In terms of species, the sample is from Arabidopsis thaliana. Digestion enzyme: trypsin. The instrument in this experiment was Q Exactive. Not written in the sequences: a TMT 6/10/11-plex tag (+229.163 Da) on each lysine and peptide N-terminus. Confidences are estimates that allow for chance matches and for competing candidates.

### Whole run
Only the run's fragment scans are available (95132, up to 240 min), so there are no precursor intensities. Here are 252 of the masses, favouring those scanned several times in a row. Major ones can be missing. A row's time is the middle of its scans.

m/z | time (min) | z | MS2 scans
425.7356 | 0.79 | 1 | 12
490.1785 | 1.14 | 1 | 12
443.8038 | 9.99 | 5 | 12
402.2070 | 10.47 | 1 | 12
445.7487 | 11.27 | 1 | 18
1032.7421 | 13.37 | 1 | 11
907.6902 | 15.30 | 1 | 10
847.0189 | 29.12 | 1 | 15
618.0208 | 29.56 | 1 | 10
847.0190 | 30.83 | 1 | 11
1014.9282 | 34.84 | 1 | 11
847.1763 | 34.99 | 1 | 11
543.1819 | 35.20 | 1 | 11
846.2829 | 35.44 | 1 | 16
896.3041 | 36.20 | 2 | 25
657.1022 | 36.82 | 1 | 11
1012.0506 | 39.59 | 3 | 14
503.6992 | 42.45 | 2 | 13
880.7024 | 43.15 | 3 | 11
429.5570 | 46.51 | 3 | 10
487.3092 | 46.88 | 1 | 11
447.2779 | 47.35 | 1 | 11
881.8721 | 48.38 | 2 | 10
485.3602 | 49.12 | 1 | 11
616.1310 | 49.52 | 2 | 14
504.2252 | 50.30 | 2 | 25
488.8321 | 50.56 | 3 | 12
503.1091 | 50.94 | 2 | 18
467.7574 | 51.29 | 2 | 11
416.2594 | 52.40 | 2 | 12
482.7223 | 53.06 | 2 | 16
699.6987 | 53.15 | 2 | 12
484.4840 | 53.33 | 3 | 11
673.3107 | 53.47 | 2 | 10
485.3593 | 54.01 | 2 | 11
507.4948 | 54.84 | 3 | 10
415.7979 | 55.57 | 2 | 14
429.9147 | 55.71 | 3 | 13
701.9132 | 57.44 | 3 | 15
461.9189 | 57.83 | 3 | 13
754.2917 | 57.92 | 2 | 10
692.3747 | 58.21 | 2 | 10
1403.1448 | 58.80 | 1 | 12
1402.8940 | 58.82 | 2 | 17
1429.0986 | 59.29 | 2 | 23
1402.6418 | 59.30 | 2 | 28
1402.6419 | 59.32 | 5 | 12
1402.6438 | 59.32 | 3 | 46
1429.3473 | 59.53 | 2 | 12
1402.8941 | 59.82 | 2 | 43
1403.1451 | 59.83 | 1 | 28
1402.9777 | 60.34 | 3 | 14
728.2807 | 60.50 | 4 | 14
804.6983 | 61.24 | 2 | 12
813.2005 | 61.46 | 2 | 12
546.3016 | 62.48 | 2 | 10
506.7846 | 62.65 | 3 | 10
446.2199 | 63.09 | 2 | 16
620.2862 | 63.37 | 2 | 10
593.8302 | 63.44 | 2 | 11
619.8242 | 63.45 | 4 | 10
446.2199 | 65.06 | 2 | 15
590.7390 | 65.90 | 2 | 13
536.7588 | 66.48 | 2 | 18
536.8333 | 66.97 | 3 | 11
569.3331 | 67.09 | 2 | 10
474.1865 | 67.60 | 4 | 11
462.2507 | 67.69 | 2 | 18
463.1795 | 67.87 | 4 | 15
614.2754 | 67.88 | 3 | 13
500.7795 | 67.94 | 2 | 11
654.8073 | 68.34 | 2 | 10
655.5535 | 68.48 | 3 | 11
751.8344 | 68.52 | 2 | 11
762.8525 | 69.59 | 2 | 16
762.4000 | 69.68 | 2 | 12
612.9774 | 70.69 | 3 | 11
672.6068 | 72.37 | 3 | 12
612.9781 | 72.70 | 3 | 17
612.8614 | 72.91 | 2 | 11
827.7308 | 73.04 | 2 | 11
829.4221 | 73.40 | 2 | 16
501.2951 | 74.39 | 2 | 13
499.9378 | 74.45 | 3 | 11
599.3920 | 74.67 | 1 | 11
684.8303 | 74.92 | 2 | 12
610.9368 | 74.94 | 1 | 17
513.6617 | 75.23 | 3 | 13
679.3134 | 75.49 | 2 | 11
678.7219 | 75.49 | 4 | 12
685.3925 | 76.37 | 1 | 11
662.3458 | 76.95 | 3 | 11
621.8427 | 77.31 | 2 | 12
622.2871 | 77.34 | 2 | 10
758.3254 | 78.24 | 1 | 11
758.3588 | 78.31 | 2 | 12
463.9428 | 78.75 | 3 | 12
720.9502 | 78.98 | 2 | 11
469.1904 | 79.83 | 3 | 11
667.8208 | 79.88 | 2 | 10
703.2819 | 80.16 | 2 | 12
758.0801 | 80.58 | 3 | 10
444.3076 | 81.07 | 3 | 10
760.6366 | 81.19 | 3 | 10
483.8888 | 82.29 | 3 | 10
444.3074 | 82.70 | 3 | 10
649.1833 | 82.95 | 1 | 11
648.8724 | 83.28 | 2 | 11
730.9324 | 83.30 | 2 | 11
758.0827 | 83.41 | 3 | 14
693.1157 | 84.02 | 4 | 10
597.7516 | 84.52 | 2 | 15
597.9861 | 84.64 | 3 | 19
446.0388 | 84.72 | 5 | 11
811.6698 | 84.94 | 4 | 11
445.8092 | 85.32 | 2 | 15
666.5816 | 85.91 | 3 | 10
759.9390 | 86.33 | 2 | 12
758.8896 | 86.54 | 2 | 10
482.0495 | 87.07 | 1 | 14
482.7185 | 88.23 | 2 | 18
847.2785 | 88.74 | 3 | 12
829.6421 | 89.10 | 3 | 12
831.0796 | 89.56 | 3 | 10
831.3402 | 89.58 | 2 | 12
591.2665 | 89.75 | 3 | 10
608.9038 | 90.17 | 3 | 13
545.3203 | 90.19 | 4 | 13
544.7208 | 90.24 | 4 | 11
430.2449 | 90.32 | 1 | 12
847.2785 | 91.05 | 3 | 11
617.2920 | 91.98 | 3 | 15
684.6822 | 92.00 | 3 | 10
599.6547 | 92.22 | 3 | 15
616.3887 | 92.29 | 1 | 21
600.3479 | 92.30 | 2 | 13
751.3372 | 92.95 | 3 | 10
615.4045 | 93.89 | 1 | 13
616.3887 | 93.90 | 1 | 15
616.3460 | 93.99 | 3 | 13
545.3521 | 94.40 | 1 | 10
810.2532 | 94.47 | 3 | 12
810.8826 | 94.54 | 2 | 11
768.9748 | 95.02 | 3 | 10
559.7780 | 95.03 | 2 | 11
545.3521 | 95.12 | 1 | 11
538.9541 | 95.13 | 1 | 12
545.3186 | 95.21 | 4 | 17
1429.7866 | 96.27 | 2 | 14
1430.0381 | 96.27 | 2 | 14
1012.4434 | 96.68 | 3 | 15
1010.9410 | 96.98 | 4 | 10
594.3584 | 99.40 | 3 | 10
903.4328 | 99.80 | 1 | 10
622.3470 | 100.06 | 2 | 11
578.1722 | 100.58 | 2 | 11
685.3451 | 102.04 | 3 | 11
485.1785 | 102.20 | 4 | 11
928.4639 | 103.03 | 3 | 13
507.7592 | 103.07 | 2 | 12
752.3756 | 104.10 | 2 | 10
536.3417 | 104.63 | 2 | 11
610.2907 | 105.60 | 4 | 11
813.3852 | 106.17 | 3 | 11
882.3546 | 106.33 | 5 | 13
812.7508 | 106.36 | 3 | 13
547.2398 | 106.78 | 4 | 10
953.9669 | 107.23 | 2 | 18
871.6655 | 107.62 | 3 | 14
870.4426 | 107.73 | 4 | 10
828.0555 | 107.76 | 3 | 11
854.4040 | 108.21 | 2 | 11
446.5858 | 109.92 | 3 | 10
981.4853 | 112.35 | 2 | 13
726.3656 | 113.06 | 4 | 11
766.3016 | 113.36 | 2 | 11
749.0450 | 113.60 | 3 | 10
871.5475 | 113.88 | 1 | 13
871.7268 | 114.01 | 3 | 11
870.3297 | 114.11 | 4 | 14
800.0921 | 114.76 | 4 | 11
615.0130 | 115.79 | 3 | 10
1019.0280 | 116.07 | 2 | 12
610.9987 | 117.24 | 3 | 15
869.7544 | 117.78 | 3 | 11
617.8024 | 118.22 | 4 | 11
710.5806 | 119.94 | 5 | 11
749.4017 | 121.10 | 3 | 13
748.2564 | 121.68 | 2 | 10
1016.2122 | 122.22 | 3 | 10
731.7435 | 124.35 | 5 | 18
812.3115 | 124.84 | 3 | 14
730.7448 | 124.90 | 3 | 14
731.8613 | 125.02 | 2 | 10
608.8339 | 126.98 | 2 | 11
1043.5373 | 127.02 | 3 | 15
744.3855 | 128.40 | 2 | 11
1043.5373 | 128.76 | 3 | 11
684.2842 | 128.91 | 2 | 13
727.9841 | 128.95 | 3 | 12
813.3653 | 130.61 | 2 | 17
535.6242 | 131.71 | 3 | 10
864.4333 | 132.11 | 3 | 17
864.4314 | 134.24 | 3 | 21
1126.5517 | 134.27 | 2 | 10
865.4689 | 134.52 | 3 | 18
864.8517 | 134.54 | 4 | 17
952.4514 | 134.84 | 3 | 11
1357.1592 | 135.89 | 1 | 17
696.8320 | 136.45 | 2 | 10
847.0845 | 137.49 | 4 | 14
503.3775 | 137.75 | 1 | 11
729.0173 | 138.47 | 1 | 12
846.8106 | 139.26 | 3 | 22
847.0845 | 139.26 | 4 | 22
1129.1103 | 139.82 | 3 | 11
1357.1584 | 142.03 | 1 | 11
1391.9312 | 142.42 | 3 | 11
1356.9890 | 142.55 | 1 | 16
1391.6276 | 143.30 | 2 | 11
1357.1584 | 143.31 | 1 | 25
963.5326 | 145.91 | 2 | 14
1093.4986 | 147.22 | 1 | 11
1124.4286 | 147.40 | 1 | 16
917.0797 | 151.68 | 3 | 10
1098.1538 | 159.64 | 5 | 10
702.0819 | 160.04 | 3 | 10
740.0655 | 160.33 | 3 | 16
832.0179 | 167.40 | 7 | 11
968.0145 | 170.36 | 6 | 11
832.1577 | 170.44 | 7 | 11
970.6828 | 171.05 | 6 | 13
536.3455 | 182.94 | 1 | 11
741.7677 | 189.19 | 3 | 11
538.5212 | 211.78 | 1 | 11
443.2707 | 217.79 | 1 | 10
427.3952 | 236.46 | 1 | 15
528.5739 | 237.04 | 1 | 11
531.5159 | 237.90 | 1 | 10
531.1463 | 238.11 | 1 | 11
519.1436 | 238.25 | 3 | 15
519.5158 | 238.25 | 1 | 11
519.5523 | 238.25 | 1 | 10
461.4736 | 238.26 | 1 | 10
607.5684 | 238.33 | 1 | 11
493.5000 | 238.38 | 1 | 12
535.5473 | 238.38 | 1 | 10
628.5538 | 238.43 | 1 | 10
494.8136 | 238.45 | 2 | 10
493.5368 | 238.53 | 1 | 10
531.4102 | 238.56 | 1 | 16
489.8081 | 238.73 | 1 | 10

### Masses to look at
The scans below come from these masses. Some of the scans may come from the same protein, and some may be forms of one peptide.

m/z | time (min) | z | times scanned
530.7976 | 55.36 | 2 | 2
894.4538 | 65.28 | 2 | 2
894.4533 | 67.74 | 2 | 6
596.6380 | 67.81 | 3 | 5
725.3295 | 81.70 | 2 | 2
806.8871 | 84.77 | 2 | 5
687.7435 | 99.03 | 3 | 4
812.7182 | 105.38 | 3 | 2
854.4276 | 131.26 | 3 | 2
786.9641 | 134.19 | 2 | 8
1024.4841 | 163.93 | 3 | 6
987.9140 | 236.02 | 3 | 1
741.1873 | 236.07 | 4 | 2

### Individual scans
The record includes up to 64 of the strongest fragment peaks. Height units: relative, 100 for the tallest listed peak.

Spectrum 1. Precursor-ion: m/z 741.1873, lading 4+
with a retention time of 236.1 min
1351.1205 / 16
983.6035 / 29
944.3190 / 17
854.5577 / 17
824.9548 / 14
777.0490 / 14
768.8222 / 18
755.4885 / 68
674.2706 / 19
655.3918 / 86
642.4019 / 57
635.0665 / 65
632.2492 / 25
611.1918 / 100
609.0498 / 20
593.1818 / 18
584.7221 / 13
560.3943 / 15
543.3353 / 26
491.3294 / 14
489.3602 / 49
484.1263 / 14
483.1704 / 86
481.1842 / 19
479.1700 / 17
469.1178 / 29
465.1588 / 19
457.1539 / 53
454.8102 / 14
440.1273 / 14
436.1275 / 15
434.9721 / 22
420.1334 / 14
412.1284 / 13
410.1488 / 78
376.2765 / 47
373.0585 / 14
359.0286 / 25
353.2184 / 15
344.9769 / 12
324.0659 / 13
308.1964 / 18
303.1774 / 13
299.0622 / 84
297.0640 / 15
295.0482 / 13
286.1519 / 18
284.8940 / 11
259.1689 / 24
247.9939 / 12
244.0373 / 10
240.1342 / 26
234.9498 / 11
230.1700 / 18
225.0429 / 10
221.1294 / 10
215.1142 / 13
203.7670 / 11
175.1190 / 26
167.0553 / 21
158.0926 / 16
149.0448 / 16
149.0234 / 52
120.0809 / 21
Marked peaks: [(755.49, "b5"), (642.40, "b4"), (489.36, "y2"), (376.28, "y1"), (983.60, "b7"), (543.34, "b3"), (120.08, "imm F"), (230.17, "cleaved tag"), (854.56, "b6"), (560.39, "y3")]
Possible identities:
#1 AIEVLVELASLQTSFLTLDEAIK	90%
Source protein: V-type proton ATPase subunit D (VHA-D, Q9XGM1)

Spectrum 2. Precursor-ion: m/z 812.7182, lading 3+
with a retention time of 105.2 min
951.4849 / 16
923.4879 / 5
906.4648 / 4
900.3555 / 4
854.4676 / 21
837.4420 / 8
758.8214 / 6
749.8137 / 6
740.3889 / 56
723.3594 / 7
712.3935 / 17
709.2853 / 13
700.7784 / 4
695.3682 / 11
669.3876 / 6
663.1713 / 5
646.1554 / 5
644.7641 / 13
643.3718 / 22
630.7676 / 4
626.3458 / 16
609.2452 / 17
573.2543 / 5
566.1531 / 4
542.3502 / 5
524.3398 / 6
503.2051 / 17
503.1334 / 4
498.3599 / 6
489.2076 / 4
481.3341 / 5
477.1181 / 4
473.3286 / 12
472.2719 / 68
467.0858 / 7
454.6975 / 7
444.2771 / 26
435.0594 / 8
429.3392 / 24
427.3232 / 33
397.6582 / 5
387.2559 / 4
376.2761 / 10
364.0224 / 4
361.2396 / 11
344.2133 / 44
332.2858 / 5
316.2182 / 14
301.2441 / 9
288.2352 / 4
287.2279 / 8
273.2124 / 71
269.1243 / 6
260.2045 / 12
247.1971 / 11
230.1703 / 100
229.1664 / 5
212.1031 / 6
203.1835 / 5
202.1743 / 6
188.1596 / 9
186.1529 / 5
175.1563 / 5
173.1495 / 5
Marked peaks: [(230.17, "cleaved tag"), (472.27, "b2"), (344.21, "b1"), (444.28, "a2"), (626.35, "b4"), (316.22, "a1"), (376.28, "y1"), (723.36, "b5-H2O")]
Possible identities:
#1 NQPGDS(+79.97)SSFMAMQEQLK	55%
#2 NQPGDSS(+79.97)SFMAMQEQLK	20%
#3 NQPGDSSS(+79.97)FMAMQEQLK	10%
Source protein: Arabidopsis retrotransposon Orf1 C-terminal domain-containing protein (AXX17_ATUG01070, A0A178U679)

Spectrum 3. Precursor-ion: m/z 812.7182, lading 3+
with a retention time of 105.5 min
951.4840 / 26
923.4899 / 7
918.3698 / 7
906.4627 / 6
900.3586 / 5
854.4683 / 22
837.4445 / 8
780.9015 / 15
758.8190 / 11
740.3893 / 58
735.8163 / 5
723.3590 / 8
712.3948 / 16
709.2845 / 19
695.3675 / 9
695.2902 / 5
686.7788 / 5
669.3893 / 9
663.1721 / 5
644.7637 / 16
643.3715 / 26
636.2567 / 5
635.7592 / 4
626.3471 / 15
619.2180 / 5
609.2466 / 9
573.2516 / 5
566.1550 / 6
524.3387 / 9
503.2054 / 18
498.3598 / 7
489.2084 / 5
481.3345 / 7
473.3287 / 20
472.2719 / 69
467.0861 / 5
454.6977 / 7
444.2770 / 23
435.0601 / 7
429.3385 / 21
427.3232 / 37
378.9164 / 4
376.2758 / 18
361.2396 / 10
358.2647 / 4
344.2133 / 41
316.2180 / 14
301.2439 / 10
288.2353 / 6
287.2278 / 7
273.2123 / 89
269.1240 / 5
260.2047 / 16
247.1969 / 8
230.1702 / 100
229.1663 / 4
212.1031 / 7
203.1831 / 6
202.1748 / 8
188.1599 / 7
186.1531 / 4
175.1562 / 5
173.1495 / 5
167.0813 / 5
Marked peaks: [(230.17, "cleaved tag"), (472.27, "b2"), (344.21, "b1"), (444.28, "a2"), (376.28, "y1"), (626.35, "b4"), (316.22, "a1"), (723.36, "b5-H2O"), (358.26, "y1-H2O")]
Possible identities:
#1 NQPGDS(+79.97)SSFMAMQEQLK	55%
#2 NQPGDSS(+79.97)SFMAMQEQLK	20%
#3 NQPGDSSS(+79.97)FMAMQEQLK	10%
Source protein: Arabidopsis retrotransposon Orf1 C-terminal domain-containing protein (AXX17_ATUG01070, A0A178U679)

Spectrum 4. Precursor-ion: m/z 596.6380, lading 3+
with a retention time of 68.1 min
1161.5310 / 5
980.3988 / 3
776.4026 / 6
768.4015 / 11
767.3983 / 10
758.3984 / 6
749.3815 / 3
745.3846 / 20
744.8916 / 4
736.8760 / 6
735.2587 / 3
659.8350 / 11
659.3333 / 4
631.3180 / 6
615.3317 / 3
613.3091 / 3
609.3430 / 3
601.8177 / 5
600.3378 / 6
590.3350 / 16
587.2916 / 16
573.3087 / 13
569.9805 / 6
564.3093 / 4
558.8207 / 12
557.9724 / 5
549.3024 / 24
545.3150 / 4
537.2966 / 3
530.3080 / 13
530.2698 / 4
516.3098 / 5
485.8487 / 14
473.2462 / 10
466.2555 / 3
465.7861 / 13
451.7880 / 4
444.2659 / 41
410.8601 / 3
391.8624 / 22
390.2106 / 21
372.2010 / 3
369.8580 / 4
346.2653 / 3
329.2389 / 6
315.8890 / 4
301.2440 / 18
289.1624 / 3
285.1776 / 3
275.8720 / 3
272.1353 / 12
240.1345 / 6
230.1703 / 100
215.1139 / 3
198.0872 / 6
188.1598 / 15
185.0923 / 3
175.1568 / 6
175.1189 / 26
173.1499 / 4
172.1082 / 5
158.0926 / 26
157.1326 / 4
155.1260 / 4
Marked peaks: [(230.17, "cleaved tag"), (444.27, "b2"), (175.12, "y1"), (158.09, "y1-NH3"), (390.21, "y4"), (301.24, "a1"), (573.31, "b3"), (465.79, "b4²⁺"), (530.31, "b5²⁺"), (558.82, "b6²⁺"), (272.14, "y3-NH3"), (473.25, "y5-H3PO4"), (329.24, "b1"), (631.32, "y7-H3PO4"), (600.34, "b7-H2O²⁺"), (545.32, "a3"), (289.16, "y3"), (609.34, "b7²⁺"), (215.11, "y2-NH3"), (372.20, "y4-H2O")]
Possible identities:
#1 VDEKEGTT(+79.97)TGGR	75%
#2 VDEKEGT(+79.97)TTGGR	15%
#3 VDEKEGTTT(+79.97)GGR	10%
Source protein: Thylakoid soluble phosphoprotein (F13I12.120, Q9SD66)

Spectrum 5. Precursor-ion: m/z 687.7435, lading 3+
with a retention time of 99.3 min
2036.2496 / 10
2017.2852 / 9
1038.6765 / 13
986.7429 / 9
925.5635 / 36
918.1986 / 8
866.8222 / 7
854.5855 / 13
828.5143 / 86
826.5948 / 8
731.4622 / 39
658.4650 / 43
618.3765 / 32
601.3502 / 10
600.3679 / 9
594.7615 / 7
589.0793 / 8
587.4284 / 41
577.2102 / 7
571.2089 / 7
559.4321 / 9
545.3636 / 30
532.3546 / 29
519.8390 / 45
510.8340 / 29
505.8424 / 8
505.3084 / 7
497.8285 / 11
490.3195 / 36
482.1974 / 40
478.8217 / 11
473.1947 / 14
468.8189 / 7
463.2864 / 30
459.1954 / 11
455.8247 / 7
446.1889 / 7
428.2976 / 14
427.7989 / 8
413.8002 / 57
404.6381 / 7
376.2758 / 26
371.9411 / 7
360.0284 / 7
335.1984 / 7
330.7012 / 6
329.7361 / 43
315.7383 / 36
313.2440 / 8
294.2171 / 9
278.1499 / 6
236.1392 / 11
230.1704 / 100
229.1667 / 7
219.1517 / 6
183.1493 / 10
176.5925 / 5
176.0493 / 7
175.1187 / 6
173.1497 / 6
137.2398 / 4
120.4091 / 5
Marked peaks: [(230.17, "cleaved tag"), (828.51, "y5"), (519.84, "b6-H3PO4²⁺"), (329.74, "b2²⁺"), (658.47, "b2"), (587.43, "b1"), (731.46, "y4"), (490.32, "y2"), (925.56, "y6"), (618.38, "y3"), (463.29, "y6²⁺"), (376.28, "y1"), (1038.68, "b6-H3PO4"), (854.59, "b4"), (601.35, "y3-NH3"), (294.22, "b1²⁺"), (559.43, "a1"), (600.37, "y3-H2O"), (826.59, "a4"), (427.80, "b4²⁺")]
Possible identities:
#1 KAPVTT(+79.97)PPLQNK	70%
#2 KAPVT(+79.97)TPPLQNK	30%
Source protein: AT5g04600/T32M21_200 (T32M21_200, Q9LZ65)

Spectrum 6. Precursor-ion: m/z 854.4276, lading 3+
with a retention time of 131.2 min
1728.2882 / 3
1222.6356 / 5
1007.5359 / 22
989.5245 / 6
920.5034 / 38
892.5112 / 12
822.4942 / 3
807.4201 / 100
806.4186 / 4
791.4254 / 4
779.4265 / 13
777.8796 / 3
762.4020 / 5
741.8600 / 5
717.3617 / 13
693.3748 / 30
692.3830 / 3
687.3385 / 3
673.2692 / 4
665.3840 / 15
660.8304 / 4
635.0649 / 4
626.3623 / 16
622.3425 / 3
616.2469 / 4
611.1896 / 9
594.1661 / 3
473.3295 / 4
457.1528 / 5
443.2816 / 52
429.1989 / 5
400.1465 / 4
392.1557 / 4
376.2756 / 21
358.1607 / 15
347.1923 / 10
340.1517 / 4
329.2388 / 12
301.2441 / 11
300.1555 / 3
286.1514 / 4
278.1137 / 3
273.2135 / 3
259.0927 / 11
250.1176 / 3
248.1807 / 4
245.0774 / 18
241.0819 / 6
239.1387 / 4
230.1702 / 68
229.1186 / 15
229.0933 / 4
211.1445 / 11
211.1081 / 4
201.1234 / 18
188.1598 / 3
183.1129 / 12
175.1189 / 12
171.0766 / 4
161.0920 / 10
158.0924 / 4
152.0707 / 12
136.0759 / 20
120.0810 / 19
Marked peaks: [(807.42, "b5"), (230.17, "cleaved tag"), (920.50, "b6"), (120.08, "imm F"), (175.12, "y1"), (429.20, "y8²⁺"), (741.86, "y13²⁺"), (158.09, "y1-NH3"), (692.38, "b4")]
Possible identities:
#1 FDLSDITGHIVEFSADQHGSR as its M+1 isotope	30%
#2 anything else	70%
Source protein: Pumilio homolog 6, chloroplastic (APUM6, Q9C5E7), if the peptide is right

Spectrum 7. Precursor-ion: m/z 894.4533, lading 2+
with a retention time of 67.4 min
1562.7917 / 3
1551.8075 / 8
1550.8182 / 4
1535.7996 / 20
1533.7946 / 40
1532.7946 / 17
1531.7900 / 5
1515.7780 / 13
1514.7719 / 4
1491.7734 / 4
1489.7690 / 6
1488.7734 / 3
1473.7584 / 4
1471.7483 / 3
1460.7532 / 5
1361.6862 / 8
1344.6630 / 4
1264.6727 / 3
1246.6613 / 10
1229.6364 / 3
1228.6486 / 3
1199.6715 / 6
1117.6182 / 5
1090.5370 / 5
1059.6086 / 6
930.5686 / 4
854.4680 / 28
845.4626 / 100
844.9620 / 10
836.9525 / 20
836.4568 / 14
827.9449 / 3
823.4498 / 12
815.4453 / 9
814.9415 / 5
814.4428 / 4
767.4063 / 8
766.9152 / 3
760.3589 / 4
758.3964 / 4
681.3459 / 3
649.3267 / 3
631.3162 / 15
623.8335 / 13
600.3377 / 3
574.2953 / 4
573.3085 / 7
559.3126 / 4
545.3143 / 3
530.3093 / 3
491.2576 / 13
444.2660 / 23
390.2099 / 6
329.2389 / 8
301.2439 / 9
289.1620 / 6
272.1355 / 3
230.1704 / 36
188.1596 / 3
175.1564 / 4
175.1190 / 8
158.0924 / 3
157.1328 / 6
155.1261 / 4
Marked peaks: [(845.46, "precursor-H3PO4²⁺"), (230.17, "cleaved tag"), (444.27, "b2"), (631.32, "y7-H3PO4"), (491.26, "y5"), (623.83, "y10-H3PO4²⁺"), (1246.66, "y10-H3PO4"), (301.24, "a1"), (175.12, "y1"), (1361.69, "y11-H3PO4"), (329.24, "b1"), (573.31, "b3"), (390.21, "y4"), (1059.61, "b5"), (1199.67, "b7-H3PO4"), (289.16, "y3"), (1117.62, "y9-H3PO4"), (760.36, "y8-H3PO4"), (930.57, "b4"), (574.30, "y6-H3PO4"), (559.31, "y9-H3PO4²⁺"), (649.33, "b7²⁺"), (545.31, "a3"), (272.14, "y3-NH3"), (681.35, "y11-H3PO4²⁺"), (600.34, "b7-H3PO4²⁺"), (158.09, "y1-NH3")]
Possible identities:
#1 VDEKEGT(+79.97)TTGGR	99%
Source protein: Thylakoid soluble phosphoprotein (F13I12.120, Q9SD66)

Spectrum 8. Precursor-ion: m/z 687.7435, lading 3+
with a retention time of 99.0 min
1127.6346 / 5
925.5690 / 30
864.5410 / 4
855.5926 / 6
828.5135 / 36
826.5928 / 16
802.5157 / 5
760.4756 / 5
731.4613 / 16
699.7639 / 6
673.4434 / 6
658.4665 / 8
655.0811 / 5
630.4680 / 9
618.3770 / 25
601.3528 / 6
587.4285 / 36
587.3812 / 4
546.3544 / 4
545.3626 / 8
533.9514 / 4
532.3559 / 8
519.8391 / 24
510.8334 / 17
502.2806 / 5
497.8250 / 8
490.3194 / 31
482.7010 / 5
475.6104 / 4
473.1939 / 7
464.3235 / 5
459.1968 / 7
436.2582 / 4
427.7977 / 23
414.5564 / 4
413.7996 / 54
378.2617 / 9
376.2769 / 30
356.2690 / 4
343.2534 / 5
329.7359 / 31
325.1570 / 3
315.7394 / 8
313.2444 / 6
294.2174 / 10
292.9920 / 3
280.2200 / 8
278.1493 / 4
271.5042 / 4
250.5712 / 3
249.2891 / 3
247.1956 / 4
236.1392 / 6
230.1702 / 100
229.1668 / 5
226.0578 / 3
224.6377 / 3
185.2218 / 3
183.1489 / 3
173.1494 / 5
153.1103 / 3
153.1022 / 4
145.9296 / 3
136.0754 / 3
Marked peaks: [(230.17, "cleaved tag"), (828.51, "y5"), (587.43, "b1"), (329.74, "b2²⁺"), (490.32, "y2"), (376.28, "y1"), (925.57, "y6"), (618.38, "y3"), (519.84, "b6-H3PO4²⁺"), (427.80, "b4²⁺"), (731.46, "y4"), (294.22, "b1²⁺"), (378.26, "b3²⁺"), (630.47, "a2"), (658.47, "b2"), (601.35, "y3-NH3"), (655.08, "precursor-H3PO4³⁺"), (436.26, "internal PPLQ")]
Possible identities:
#1 KAPVTT(+79.97)PPLQNK	75%
#2 KAPVT(+79.97)TPPLQNK	25%
Source protein: AT5g04600/T32M21_200 (T32M21_200, Q9LZ65)

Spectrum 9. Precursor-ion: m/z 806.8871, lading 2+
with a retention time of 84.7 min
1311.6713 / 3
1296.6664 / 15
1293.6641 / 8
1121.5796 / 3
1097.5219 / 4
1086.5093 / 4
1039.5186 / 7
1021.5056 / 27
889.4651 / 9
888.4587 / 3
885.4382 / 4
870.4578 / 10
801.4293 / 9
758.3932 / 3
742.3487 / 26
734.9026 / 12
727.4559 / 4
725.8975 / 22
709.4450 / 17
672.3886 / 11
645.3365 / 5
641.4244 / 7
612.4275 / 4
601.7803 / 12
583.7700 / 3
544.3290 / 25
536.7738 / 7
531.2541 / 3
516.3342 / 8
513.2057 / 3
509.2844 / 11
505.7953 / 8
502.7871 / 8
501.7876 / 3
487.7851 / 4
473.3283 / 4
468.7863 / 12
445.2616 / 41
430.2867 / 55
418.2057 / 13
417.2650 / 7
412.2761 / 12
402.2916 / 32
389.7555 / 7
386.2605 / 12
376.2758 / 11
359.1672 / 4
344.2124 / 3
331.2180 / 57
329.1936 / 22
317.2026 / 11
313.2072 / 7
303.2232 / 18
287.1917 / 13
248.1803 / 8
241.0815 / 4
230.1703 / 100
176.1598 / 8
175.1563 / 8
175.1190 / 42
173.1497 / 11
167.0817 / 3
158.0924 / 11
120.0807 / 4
Marked peaks: [(230.17, "cleaved tag"), (331.22, "b1"), (430.29, "b2"), (175.12, "y1"), (402.29, "a2"), (742.35, "y7-CH4SO"), (303.22, "a1"), (709.45, "b5-H3PO4"), (412.28, "b2-H2O"), (158.09, "y1-NH3"), (531.25, "y5-CH4SO")]
Possible identities:
#1 TVPLS(+79.97)PNSM(+15.99)ADR	45%
#2 TVPLSPNS(+79.97)M(+15.99)ADR	45%
Source protein: Phospholipase-like protein (PEARLI 4) family protein (AXX17_At2g11980, A0A178VYY8)

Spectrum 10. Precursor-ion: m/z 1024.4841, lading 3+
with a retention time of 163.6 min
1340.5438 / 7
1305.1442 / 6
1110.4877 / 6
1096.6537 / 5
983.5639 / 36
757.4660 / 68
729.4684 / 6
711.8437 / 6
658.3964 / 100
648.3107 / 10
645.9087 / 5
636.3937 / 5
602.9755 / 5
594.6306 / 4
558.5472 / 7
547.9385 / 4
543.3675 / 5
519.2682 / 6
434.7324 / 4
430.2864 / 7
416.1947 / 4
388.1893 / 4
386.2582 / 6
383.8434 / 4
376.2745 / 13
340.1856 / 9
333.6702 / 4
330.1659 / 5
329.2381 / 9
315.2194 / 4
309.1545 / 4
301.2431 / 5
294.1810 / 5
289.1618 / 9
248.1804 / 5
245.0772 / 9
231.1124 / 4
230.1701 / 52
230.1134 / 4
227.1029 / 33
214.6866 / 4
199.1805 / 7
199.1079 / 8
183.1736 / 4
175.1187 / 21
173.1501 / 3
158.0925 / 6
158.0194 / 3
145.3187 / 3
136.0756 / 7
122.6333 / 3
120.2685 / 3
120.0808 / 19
Marked peaks: [(658.40, "b4"), (757.47, "b5"), (230.17, "cleaved tag"), (983.56, "b7"), (227.10, "internal PE"), (175.12, "y1"), (120.08, "imm F"), (648.31, "y6-CH4SO"), (245.08, "internal DE"), (329.24, "b1"), (340.19, "internal PEL"), (289.16, "y3"), (199.11, "internal PE-CO"), (1340.54, "y12-CH4SO"), (430.29, "b2"), (519.27, "y5-CH4SO"), (1110.49, "y10-CH4SO"), (729.47, "a5"), (158.09, "y1-NH3"), (1096.65, "b8"), (330.17, "internal TID"), (301.24, "a1"), (543.37, "b3")]
Possible identities:
#1 VTIDVPELIDEDVDDAEFDEFM(+15.99)GGR	90%
Source protein: Protein IWS1 homolog 1 (IWS1, F4ICK8)

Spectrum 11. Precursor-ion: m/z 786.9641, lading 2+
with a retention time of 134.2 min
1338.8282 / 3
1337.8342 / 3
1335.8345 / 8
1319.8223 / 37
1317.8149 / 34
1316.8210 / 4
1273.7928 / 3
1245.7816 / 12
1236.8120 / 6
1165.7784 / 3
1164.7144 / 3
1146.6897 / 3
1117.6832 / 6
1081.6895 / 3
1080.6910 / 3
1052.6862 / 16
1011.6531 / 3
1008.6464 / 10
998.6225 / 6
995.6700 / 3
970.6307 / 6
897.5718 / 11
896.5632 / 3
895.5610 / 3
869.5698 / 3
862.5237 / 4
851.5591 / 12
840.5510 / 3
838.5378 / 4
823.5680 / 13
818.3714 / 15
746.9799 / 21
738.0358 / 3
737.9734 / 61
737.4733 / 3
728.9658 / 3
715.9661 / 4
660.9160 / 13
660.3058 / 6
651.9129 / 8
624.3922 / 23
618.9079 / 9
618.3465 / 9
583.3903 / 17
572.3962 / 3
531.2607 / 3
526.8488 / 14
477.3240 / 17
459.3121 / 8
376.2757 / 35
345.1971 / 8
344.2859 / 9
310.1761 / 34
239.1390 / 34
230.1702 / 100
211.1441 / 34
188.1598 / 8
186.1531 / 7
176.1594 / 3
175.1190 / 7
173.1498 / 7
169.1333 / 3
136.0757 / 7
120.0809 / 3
Marked peaks: [(230.17, "cleaved tag"), (376.28, "y1"), (624.39, "y3"), (345.20, "b1"), (737.47, "y4"), (120.08, "imm F")]
Possible identities:
#1 DPHVASLTFK	50%
#2 DPHVASLFTK	5%
#3 anything else	45%
Source protein: Jacalin-related lectin 18 (JAL18, O80737), if the peptide is right

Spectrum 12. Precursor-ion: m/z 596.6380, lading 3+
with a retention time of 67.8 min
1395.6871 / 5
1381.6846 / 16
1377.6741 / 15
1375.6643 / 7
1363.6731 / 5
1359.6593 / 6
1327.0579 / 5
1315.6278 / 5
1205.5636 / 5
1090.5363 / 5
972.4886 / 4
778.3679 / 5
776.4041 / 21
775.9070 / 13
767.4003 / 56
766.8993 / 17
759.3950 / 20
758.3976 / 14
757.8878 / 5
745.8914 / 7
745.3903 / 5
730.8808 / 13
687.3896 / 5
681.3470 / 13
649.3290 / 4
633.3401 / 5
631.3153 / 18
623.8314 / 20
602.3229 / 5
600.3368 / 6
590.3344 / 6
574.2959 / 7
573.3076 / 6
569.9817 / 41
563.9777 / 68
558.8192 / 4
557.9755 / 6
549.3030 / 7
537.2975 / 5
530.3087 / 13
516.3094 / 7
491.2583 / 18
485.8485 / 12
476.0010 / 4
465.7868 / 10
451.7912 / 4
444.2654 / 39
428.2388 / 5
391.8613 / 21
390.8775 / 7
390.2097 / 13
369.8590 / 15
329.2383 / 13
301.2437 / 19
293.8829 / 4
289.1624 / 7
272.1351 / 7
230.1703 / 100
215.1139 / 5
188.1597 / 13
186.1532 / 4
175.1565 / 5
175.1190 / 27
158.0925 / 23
Same neutral mass as scan 7, in a different charge state and at about the same time. Recurring here: that scan's b1, b2, b3, b7²⁺, y1, y3, y4 and y5.
Marked peaks: [(230.17, "cleaved tag"), (563.98, "precursor-H3PO4³⁺"), (444.27, "b2"), (175.12, "y1"), (158.09, "y1-NH3"), (623.83, "y10-H3PO4²⁺"), (301.24, "a1"), (491.26, "y5"), (631.32, "y7-H3PO4"), (530.31, "b5²⁺"), (329.24, "b1"), (390.21, "y4"), (681.35, "y11-H3PO4²⁺"), (465.79, "b4²⁺"), (272.14, "y3-NH3"), (574.30, "y6-H3PO4"), (289.16, "y3"), (600.34, "b7-H3PO4²⁺"), (573.31, "b3"), (215.11, "y2-NH3"), (558.82, "b6²⁺"), (649.33, "b7²⁺")]
Possible identities:
#1 VDEKEGT(+79.97)TTGGR	99%
Source protein: Thylakoid soluble phosphoprotein (F13I12.120, Q9SD66)

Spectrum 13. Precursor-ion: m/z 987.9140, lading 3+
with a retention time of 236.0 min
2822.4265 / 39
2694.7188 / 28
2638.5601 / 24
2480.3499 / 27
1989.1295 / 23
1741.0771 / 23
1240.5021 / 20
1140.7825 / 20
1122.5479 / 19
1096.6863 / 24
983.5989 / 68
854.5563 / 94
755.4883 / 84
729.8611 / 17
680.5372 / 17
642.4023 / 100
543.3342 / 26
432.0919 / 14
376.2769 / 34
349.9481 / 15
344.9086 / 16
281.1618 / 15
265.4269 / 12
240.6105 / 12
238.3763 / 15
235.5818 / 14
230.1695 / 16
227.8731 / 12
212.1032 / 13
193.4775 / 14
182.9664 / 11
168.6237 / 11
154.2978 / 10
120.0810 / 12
Same neutral mass as scan 1, in a different charge state and at about the same time. Shared peaks include that scan's b3, b4, b5, b6, b7 and y1.
Marked peaks: [(642.40, "b4"), (854.56, "b6"), (755.49, "b5"), (983.60, "b7"), (376.28, "y1"), (543.33, "b3"), (1096.69, "b8"), (230.17, "cleaved tag"), (120.08, "imm F")]
Possible identities:
#1 AIEVLVELASLQTSFLTLDEAIK	90%
Source protein: V-type proton ATPase subunit D (VHA-D, Q9XGM1)

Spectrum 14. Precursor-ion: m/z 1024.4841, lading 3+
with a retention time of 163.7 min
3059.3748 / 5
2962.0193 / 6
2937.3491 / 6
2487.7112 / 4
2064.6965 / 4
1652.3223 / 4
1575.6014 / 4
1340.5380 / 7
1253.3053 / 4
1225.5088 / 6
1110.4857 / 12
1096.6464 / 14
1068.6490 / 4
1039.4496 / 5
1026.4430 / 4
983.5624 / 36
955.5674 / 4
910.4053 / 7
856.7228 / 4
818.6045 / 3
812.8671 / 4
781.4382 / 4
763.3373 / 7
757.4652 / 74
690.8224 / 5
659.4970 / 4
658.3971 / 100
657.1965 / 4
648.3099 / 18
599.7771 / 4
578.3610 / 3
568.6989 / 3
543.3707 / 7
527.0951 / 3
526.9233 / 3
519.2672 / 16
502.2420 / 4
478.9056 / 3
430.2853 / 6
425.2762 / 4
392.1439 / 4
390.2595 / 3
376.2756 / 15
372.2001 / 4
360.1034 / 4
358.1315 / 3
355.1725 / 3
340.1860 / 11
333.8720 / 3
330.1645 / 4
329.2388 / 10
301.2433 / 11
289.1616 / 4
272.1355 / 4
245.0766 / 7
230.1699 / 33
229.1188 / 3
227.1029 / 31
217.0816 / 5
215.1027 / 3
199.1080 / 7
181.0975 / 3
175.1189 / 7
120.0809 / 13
Same precursor as scan 10 and at about the same time. Shared peaks include that scan's b2, b3, b4, b5, b7, b8, y1 and y3.
Marked peaks: [(658.40, "b4"), (757.47, "b5"), (983.56, "b7"), (230.17, "cleaved tag"), (227.10, "internal PE"), (648.31, "y6-CH4SO"), (519.27, "y5-CH4SO"), (1096.65, "b8"), (120.08, "imm F"), (1110.49, "y10-CH4SO"), (301.24, "a1"), (340.19, "internal PEL"), (329.24, "b1"), (910.41, "y8-CH4SO"), (763.34, "y7-CH4SO"), (1340.54, "y12-CH4SO"), (175.12, "y1"), (199.11, "internal PE-CO"), (245.08, "internal DE"), (543.37, "b3"), (1225.51, "y11-CH4SO"), (430.29, "b2"), (217.08, "internal DE-CO"), (1039.45, "y9-CH4SO"), (272.14, "y3-NH3"), (289.16, "y3"), (955.57, "a7"), (1068.65, "a8"), (330.16, "internal TID"), (392.14, "internal EFD"), (372.20, "y4-CH4SO"), (360.10, "internal DED"), (229.12, "internal ID"), (215.10, "internal DV")]
Possible identities:
#1 VTIDVPELIDEDVDDAEFDEFM(+15.99)GGR	90%
Source protein: Protein IWS1 homolog 1 (IWS1, F4ICK8)

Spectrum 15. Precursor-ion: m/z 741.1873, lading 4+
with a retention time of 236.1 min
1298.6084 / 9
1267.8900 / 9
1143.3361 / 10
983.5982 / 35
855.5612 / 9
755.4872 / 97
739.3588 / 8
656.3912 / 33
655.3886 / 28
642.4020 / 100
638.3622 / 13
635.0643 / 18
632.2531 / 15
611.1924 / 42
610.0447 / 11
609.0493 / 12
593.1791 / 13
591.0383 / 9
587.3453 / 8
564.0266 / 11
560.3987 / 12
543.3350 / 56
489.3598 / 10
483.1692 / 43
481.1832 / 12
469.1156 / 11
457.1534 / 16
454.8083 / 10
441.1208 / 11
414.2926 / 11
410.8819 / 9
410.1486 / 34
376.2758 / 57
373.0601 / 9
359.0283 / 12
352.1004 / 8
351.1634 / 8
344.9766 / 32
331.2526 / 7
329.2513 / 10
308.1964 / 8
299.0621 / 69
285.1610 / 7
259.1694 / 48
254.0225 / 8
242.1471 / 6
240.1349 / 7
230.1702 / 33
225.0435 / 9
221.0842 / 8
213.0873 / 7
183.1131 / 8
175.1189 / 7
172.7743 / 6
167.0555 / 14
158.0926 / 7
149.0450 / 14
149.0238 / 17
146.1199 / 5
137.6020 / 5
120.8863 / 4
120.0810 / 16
The same precursor as scan 1 and at about the same time. Shared peaks include that scan's b3, b4, b5, b7, y1, y2 and y3.
Marked peaks: [(642.40, "b4"), (755.49, "b5"), (376.28, "y1"), (543.34, "b3"), (983.60, "b7"), (230.17, "cleaved tag"), (120.08, "imm F"), (560.40, "y3"), (414.29, "b2"), (489.36, "y2")]
Possible identities:
#1 AIEVLVELASLQTSFLTLDEAIK	90%
Source protein: V-type proton ATPase subunit D (VHA-D, Q9XGM1)

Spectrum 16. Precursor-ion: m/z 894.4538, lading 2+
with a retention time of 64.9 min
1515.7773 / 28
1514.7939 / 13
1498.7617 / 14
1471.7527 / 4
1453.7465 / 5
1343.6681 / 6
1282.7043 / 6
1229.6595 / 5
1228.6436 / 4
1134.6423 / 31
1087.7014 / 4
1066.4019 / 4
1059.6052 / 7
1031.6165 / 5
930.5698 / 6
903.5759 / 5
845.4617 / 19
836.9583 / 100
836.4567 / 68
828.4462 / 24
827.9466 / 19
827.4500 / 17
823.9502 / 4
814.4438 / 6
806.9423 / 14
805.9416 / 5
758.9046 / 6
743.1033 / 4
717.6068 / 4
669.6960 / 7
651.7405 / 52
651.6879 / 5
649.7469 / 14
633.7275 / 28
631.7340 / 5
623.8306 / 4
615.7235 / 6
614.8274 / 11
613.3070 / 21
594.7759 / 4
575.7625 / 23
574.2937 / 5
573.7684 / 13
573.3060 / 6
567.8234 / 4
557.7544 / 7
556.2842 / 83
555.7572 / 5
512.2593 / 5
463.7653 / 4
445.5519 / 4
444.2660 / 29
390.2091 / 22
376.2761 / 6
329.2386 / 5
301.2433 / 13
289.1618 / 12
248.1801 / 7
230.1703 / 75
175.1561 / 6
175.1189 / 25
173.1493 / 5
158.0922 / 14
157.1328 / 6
Same neutral mass as scan 12, at another charge, but 3 min earlier. A modification may sit on another residue here, which would move the fragments between the two sites. Recurring here: scan 12's b1, b2, b3, y1, y3 and y4.
Marked peaks: [(230.17, "cleaved tag"), (444.27, "b2"), (175.12, "y1"), (390.21, "y4"), (845.46, "precursor-H3PO4²⁺"), (158.09, "y1-NH3"), (301.24, "a1"), (289.16, "y3"), (1059.61, "b5"), (573.31, "b3"), (930.57, "b4"), (574.29, "y6-H3PO4"), (329.24, "b1"), (1031.62, "a5"), (623.83, "y10-H3PO4²⁺")]
Possible identities:
#1 VDEKEGTT(+79.97)TGGR	55%
#2 VDEKEGT(+79.97)TTGGR	40%
Source protein: Thylakoid soluble phosphoprotein (F13I12.120, Q9SD66)

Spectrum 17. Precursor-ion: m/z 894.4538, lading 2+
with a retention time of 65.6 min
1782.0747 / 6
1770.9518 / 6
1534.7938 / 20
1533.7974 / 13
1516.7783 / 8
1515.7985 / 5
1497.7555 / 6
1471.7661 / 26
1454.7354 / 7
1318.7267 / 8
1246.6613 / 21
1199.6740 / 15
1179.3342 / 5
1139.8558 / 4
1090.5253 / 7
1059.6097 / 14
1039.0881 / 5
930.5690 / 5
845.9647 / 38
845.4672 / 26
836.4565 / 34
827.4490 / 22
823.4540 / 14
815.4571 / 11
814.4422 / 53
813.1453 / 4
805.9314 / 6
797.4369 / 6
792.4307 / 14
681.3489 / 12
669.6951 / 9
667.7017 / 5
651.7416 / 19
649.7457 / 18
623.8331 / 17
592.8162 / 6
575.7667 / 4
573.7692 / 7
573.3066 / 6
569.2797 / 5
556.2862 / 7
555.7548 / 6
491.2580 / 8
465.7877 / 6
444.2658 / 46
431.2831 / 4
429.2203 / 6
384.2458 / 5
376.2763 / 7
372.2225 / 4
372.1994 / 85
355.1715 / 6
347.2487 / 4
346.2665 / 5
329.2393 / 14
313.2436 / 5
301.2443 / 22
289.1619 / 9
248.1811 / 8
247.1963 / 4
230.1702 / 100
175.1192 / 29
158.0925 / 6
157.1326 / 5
The same neutral mass as scan 12, at another charge, but 2 min earlier. Shared peaks include that scan's b1, b2, b3, y1, y3 and y5.
Marked peaks: [(230.17, "cleaved tag"), (372.20, "y4-H2O"), (444.27, "b2"), (845.96, "precursor-H3PO4²⁺ iso1"), (175.12, "y1"), (845.47, "precursor-H3PO4²⁺"), (301.24, "a1"), (1246.66, "y10-H3PO4"), (623.83, "y10-H3PO4²⁺"), (1199.67, "b7-H3PO4"), (1059.61, "b5"), (329.24, "b1"), (681.35, "y11-H3PO4²⁺"), (289.16, "y3"), (491.26, "y5"), (573.31, "b3"), (158.09, "y1-NH3"), (1515.80, "b11-H3PO4"), (930.57, "b4")]
Possible identities:
#1 VDEKEGT(+79.97)TTGGR	55%
#2 VDEKEGTTT(+79.97)GGR	40%
Source protein: Thylakoid soluble phosphoprotein (F13I12.120, Q9SD66)

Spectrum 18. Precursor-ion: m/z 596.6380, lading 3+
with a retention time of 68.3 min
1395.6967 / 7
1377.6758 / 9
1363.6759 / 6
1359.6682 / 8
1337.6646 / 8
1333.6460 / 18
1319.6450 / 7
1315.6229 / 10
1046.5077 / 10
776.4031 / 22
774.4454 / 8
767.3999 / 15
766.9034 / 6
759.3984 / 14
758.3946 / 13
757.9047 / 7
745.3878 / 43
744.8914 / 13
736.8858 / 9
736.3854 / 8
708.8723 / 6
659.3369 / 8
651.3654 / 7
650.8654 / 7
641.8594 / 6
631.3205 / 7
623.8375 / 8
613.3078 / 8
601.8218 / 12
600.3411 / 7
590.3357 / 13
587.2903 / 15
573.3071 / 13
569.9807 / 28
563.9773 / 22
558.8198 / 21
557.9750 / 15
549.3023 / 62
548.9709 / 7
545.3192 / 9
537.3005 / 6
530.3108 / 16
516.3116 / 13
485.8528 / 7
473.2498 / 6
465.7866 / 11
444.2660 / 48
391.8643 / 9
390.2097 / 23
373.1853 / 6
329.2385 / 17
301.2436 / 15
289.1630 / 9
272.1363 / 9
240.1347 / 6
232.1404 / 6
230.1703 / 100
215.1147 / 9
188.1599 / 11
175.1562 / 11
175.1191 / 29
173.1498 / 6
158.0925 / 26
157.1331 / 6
The same precursor as scan 12. A modification may sit on another residue here, which would move the fragments between the two sites. Shared peaks include that scan's b2, b3, b4²⁺, b5²⁺, b6²⁺, y1, y3 and y4.
Marked peaks: [(230.17, "cleaved tag"), (444.27, "b2"), (175.12, "y1"), (158.09, "y1-NH3"), (390.21, "y4"), (563.98, "precursor-H3PO4³⁺"), (558.82, "b6²⁺"), (329.24, "b1"), (530.31, "b5²⁺"), (301.24, "a1"), (573.31, "b3"), (465.79, "b4²⁺"), (289.16, "y3"), (215.11, "y2-NH3"), (545.32, "a3"), (272.14, "y3-NH3"), (623.84, "y10-H3PO4²⁺"), (651.37, "b8-H3PO4²⁺ iso1"), (631.32, "y7-H3PO4"), (650.87, "b8-H3PO4²⁺"), (600.34, "b7-H2O²⁺"), (473.25, "y5-H3PO4"), (373.19, "y4-NH3"), (232.14, "y2")]
Possible identities:
#1 VDEKEGTT(+79.97)TGGR	50%
#2 VDEKEGT(+79.97)TTGGR	45%
Source protein: Thylakoid soluble phosphoprotein (F13I12.120, Q9SD66)

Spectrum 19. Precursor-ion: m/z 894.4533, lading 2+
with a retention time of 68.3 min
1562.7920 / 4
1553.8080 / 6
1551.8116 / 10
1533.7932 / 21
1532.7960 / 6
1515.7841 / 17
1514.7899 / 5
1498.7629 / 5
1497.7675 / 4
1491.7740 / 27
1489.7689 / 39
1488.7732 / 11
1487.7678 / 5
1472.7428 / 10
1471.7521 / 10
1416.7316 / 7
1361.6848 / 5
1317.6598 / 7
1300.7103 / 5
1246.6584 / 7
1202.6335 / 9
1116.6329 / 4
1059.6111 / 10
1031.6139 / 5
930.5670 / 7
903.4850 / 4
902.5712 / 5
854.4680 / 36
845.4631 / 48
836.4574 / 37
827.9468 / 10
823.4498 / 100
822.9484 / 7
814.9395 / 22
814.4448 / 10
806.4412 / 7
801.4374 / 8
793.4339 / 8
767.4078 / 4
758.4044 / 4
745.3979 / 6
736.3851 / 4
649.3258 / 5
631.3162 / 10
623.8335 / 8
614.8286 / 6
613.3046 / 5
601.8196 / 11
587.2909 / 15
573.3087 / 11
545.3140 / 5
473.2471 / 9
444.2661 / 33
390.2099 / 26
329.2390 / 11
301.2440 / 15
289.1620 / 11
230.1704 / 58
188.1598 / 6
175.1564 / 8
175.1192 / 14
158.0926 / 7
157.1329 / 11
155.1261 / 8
Same precursor as scan 7. A modification may sit on another residue here, which would move the fragments between the two sites. Recurring here: scan 7's b1, b2, b3, b4, b5, y1, y3 and y4.
Marked peaks: [(230.17, "cleaved tag"), (845.46, "precursor-H3PO4²⁺"), (444.27, "b2"), (390.21, "y4"), (301.24, "a1"), (175.12, "y1"), (329.24, "b1"), (289.16, "y3"), (573.31, "b3"), (1059.61, "b5"), (631.32, "y7-H3PO4"), (473.25, "y5-H3PO4"), (623.83, "y10-H3PO4²⁺"), (930.57, "b4"), (1246.66, "y10-H3PO4"), (158.09, "y1-NH3"), (545.31, "a3"), (1300.71, "b8-H3PO4"), (1031.61, "a5"), (902.57, "a4"), (1361.68, "y11-H3PO4"), (758.40, "b11-H3PO4²⁺"), (1116.63, "b6")]
Possible identities:
#1 VDEKEGTT(+79.97)TGGR	85%
#2 VDEKEGT(+79.97)TTGGR	10%
Source protein: Thylakoid soluble phosphoprotein (F13I12.120, Q9SD66)

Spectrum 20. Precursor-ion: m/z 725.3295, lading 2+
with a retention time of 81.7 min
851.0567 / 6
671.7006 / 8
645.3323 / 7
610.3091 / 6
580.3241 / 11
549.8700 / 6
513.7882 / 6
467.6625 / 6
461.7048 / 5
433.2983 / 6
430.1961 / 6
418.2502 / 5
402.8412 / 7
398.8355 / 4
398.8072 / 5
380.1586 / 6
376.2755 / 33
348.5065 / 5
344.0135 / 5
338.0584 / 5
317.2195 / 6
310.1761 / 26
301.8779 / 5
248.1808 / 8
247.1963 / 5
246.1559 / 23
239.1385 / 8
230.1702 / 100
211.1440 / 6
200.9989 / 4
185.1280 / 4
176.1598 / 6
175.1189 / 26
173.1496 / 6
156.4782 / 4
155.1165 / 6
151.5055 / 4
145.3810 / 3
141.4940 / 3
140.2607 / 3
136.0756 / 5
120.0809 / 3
Marked peaks: none made
Possible identities: none found

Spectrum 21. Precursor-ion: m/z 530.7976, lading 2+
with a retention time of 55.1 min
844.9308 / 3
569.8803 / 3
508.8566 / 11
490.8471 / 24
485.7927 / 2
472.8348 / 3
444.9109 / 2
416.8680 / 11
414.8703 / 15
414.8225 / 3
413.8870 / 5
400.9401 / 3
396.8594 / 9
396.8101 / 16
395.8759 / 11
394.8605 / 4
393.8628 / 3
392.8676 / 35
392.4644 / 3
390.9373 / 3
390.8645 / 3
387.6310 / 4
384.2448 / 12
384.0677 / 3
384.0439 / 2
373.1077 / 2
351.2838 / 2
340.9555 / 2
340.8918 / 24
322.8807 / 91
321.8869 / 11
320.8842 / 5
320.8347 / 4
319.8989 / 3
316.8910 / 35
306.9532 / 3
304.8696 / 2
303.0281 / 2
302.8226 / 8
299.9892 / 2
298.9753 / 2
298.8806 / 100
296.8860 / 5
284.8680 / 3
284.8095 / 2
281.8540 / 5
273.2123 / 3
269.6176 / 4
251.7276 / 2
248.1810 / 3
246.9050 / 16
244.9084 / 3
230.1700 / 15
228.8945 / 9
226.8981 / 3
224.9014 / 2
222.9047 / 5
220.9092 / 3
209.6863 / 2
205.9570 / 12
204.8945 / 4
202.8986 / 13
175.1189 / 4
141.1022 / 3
Marked peaks: none made
Possible identities: no peptide assigned

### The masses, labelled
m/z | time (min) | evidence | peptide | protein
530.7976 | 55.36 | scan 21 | no label | -
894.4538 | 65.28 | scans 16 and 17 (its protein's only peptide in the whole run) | VDEKEGTT(+79.97)TGGR (site uncertain) | F13I12.120 (rests on one peptide)
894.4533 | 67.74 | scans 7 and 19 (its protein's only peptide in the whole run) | VDEKEGT(+79.97)TTGGR | F13I12.120 (rests on one peptide)
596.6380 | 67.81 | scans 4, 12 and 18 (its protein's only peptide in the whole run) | VDEKEGT(+79.97)TTGGR | F13I12.120 (rests on one peptide)
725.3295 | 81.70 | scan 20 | no label | -
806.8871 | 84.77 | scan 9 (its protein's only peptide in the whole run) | TVPLS(+79.97)PNSM(+15.99)ADR (site uncertain) | Phospholipase-like protein (PEARLI 4) family protein (A0A178VYY8) (rests on one peptide)
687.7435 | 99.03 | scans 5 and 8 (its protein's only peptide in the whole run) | KAPVTT(+79.97)PPLQNK (site uncertain) | AT5g04600/T32M21_200 (Q9LZ65) (rests on one peptide)
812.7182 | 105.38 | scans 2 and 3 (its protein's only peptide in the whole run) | NQPGDS(+79.97)SSFMAMQEQLK (site uncertain) | Arabidopsis retrotransposon Orf1 C-terminal domain-containing protein (A0A178U679) (rests on one peptide)
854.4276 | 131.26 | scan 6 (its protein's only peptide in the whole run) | FDLSDITGHIVEFSADQHGSR as its M+1 isotope (only a guess) | APUM6, if the peptide is right (rests on one peptide)
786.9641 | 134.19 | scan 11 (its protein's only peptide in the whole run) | DPHVASLTFK (uncertain) | JAL18, if the peptide is right (rests on one peptide)
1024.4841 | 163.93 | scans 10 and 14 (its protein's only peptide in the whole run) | VTIDVPELIDEDVDDAEFDEFM(+15.99)GGR | IWS1 (rests on one peptide)
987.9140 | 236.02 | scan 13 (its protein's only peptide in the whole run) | AIEVLVELASLQTSFLTLDEAIK | VHA-D (rests on one peptide)
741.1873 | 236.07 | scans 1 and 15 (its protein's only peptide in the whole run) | AIEVLVELASLQTSFLTLDEAIK | VHA-D (rests on one peptide)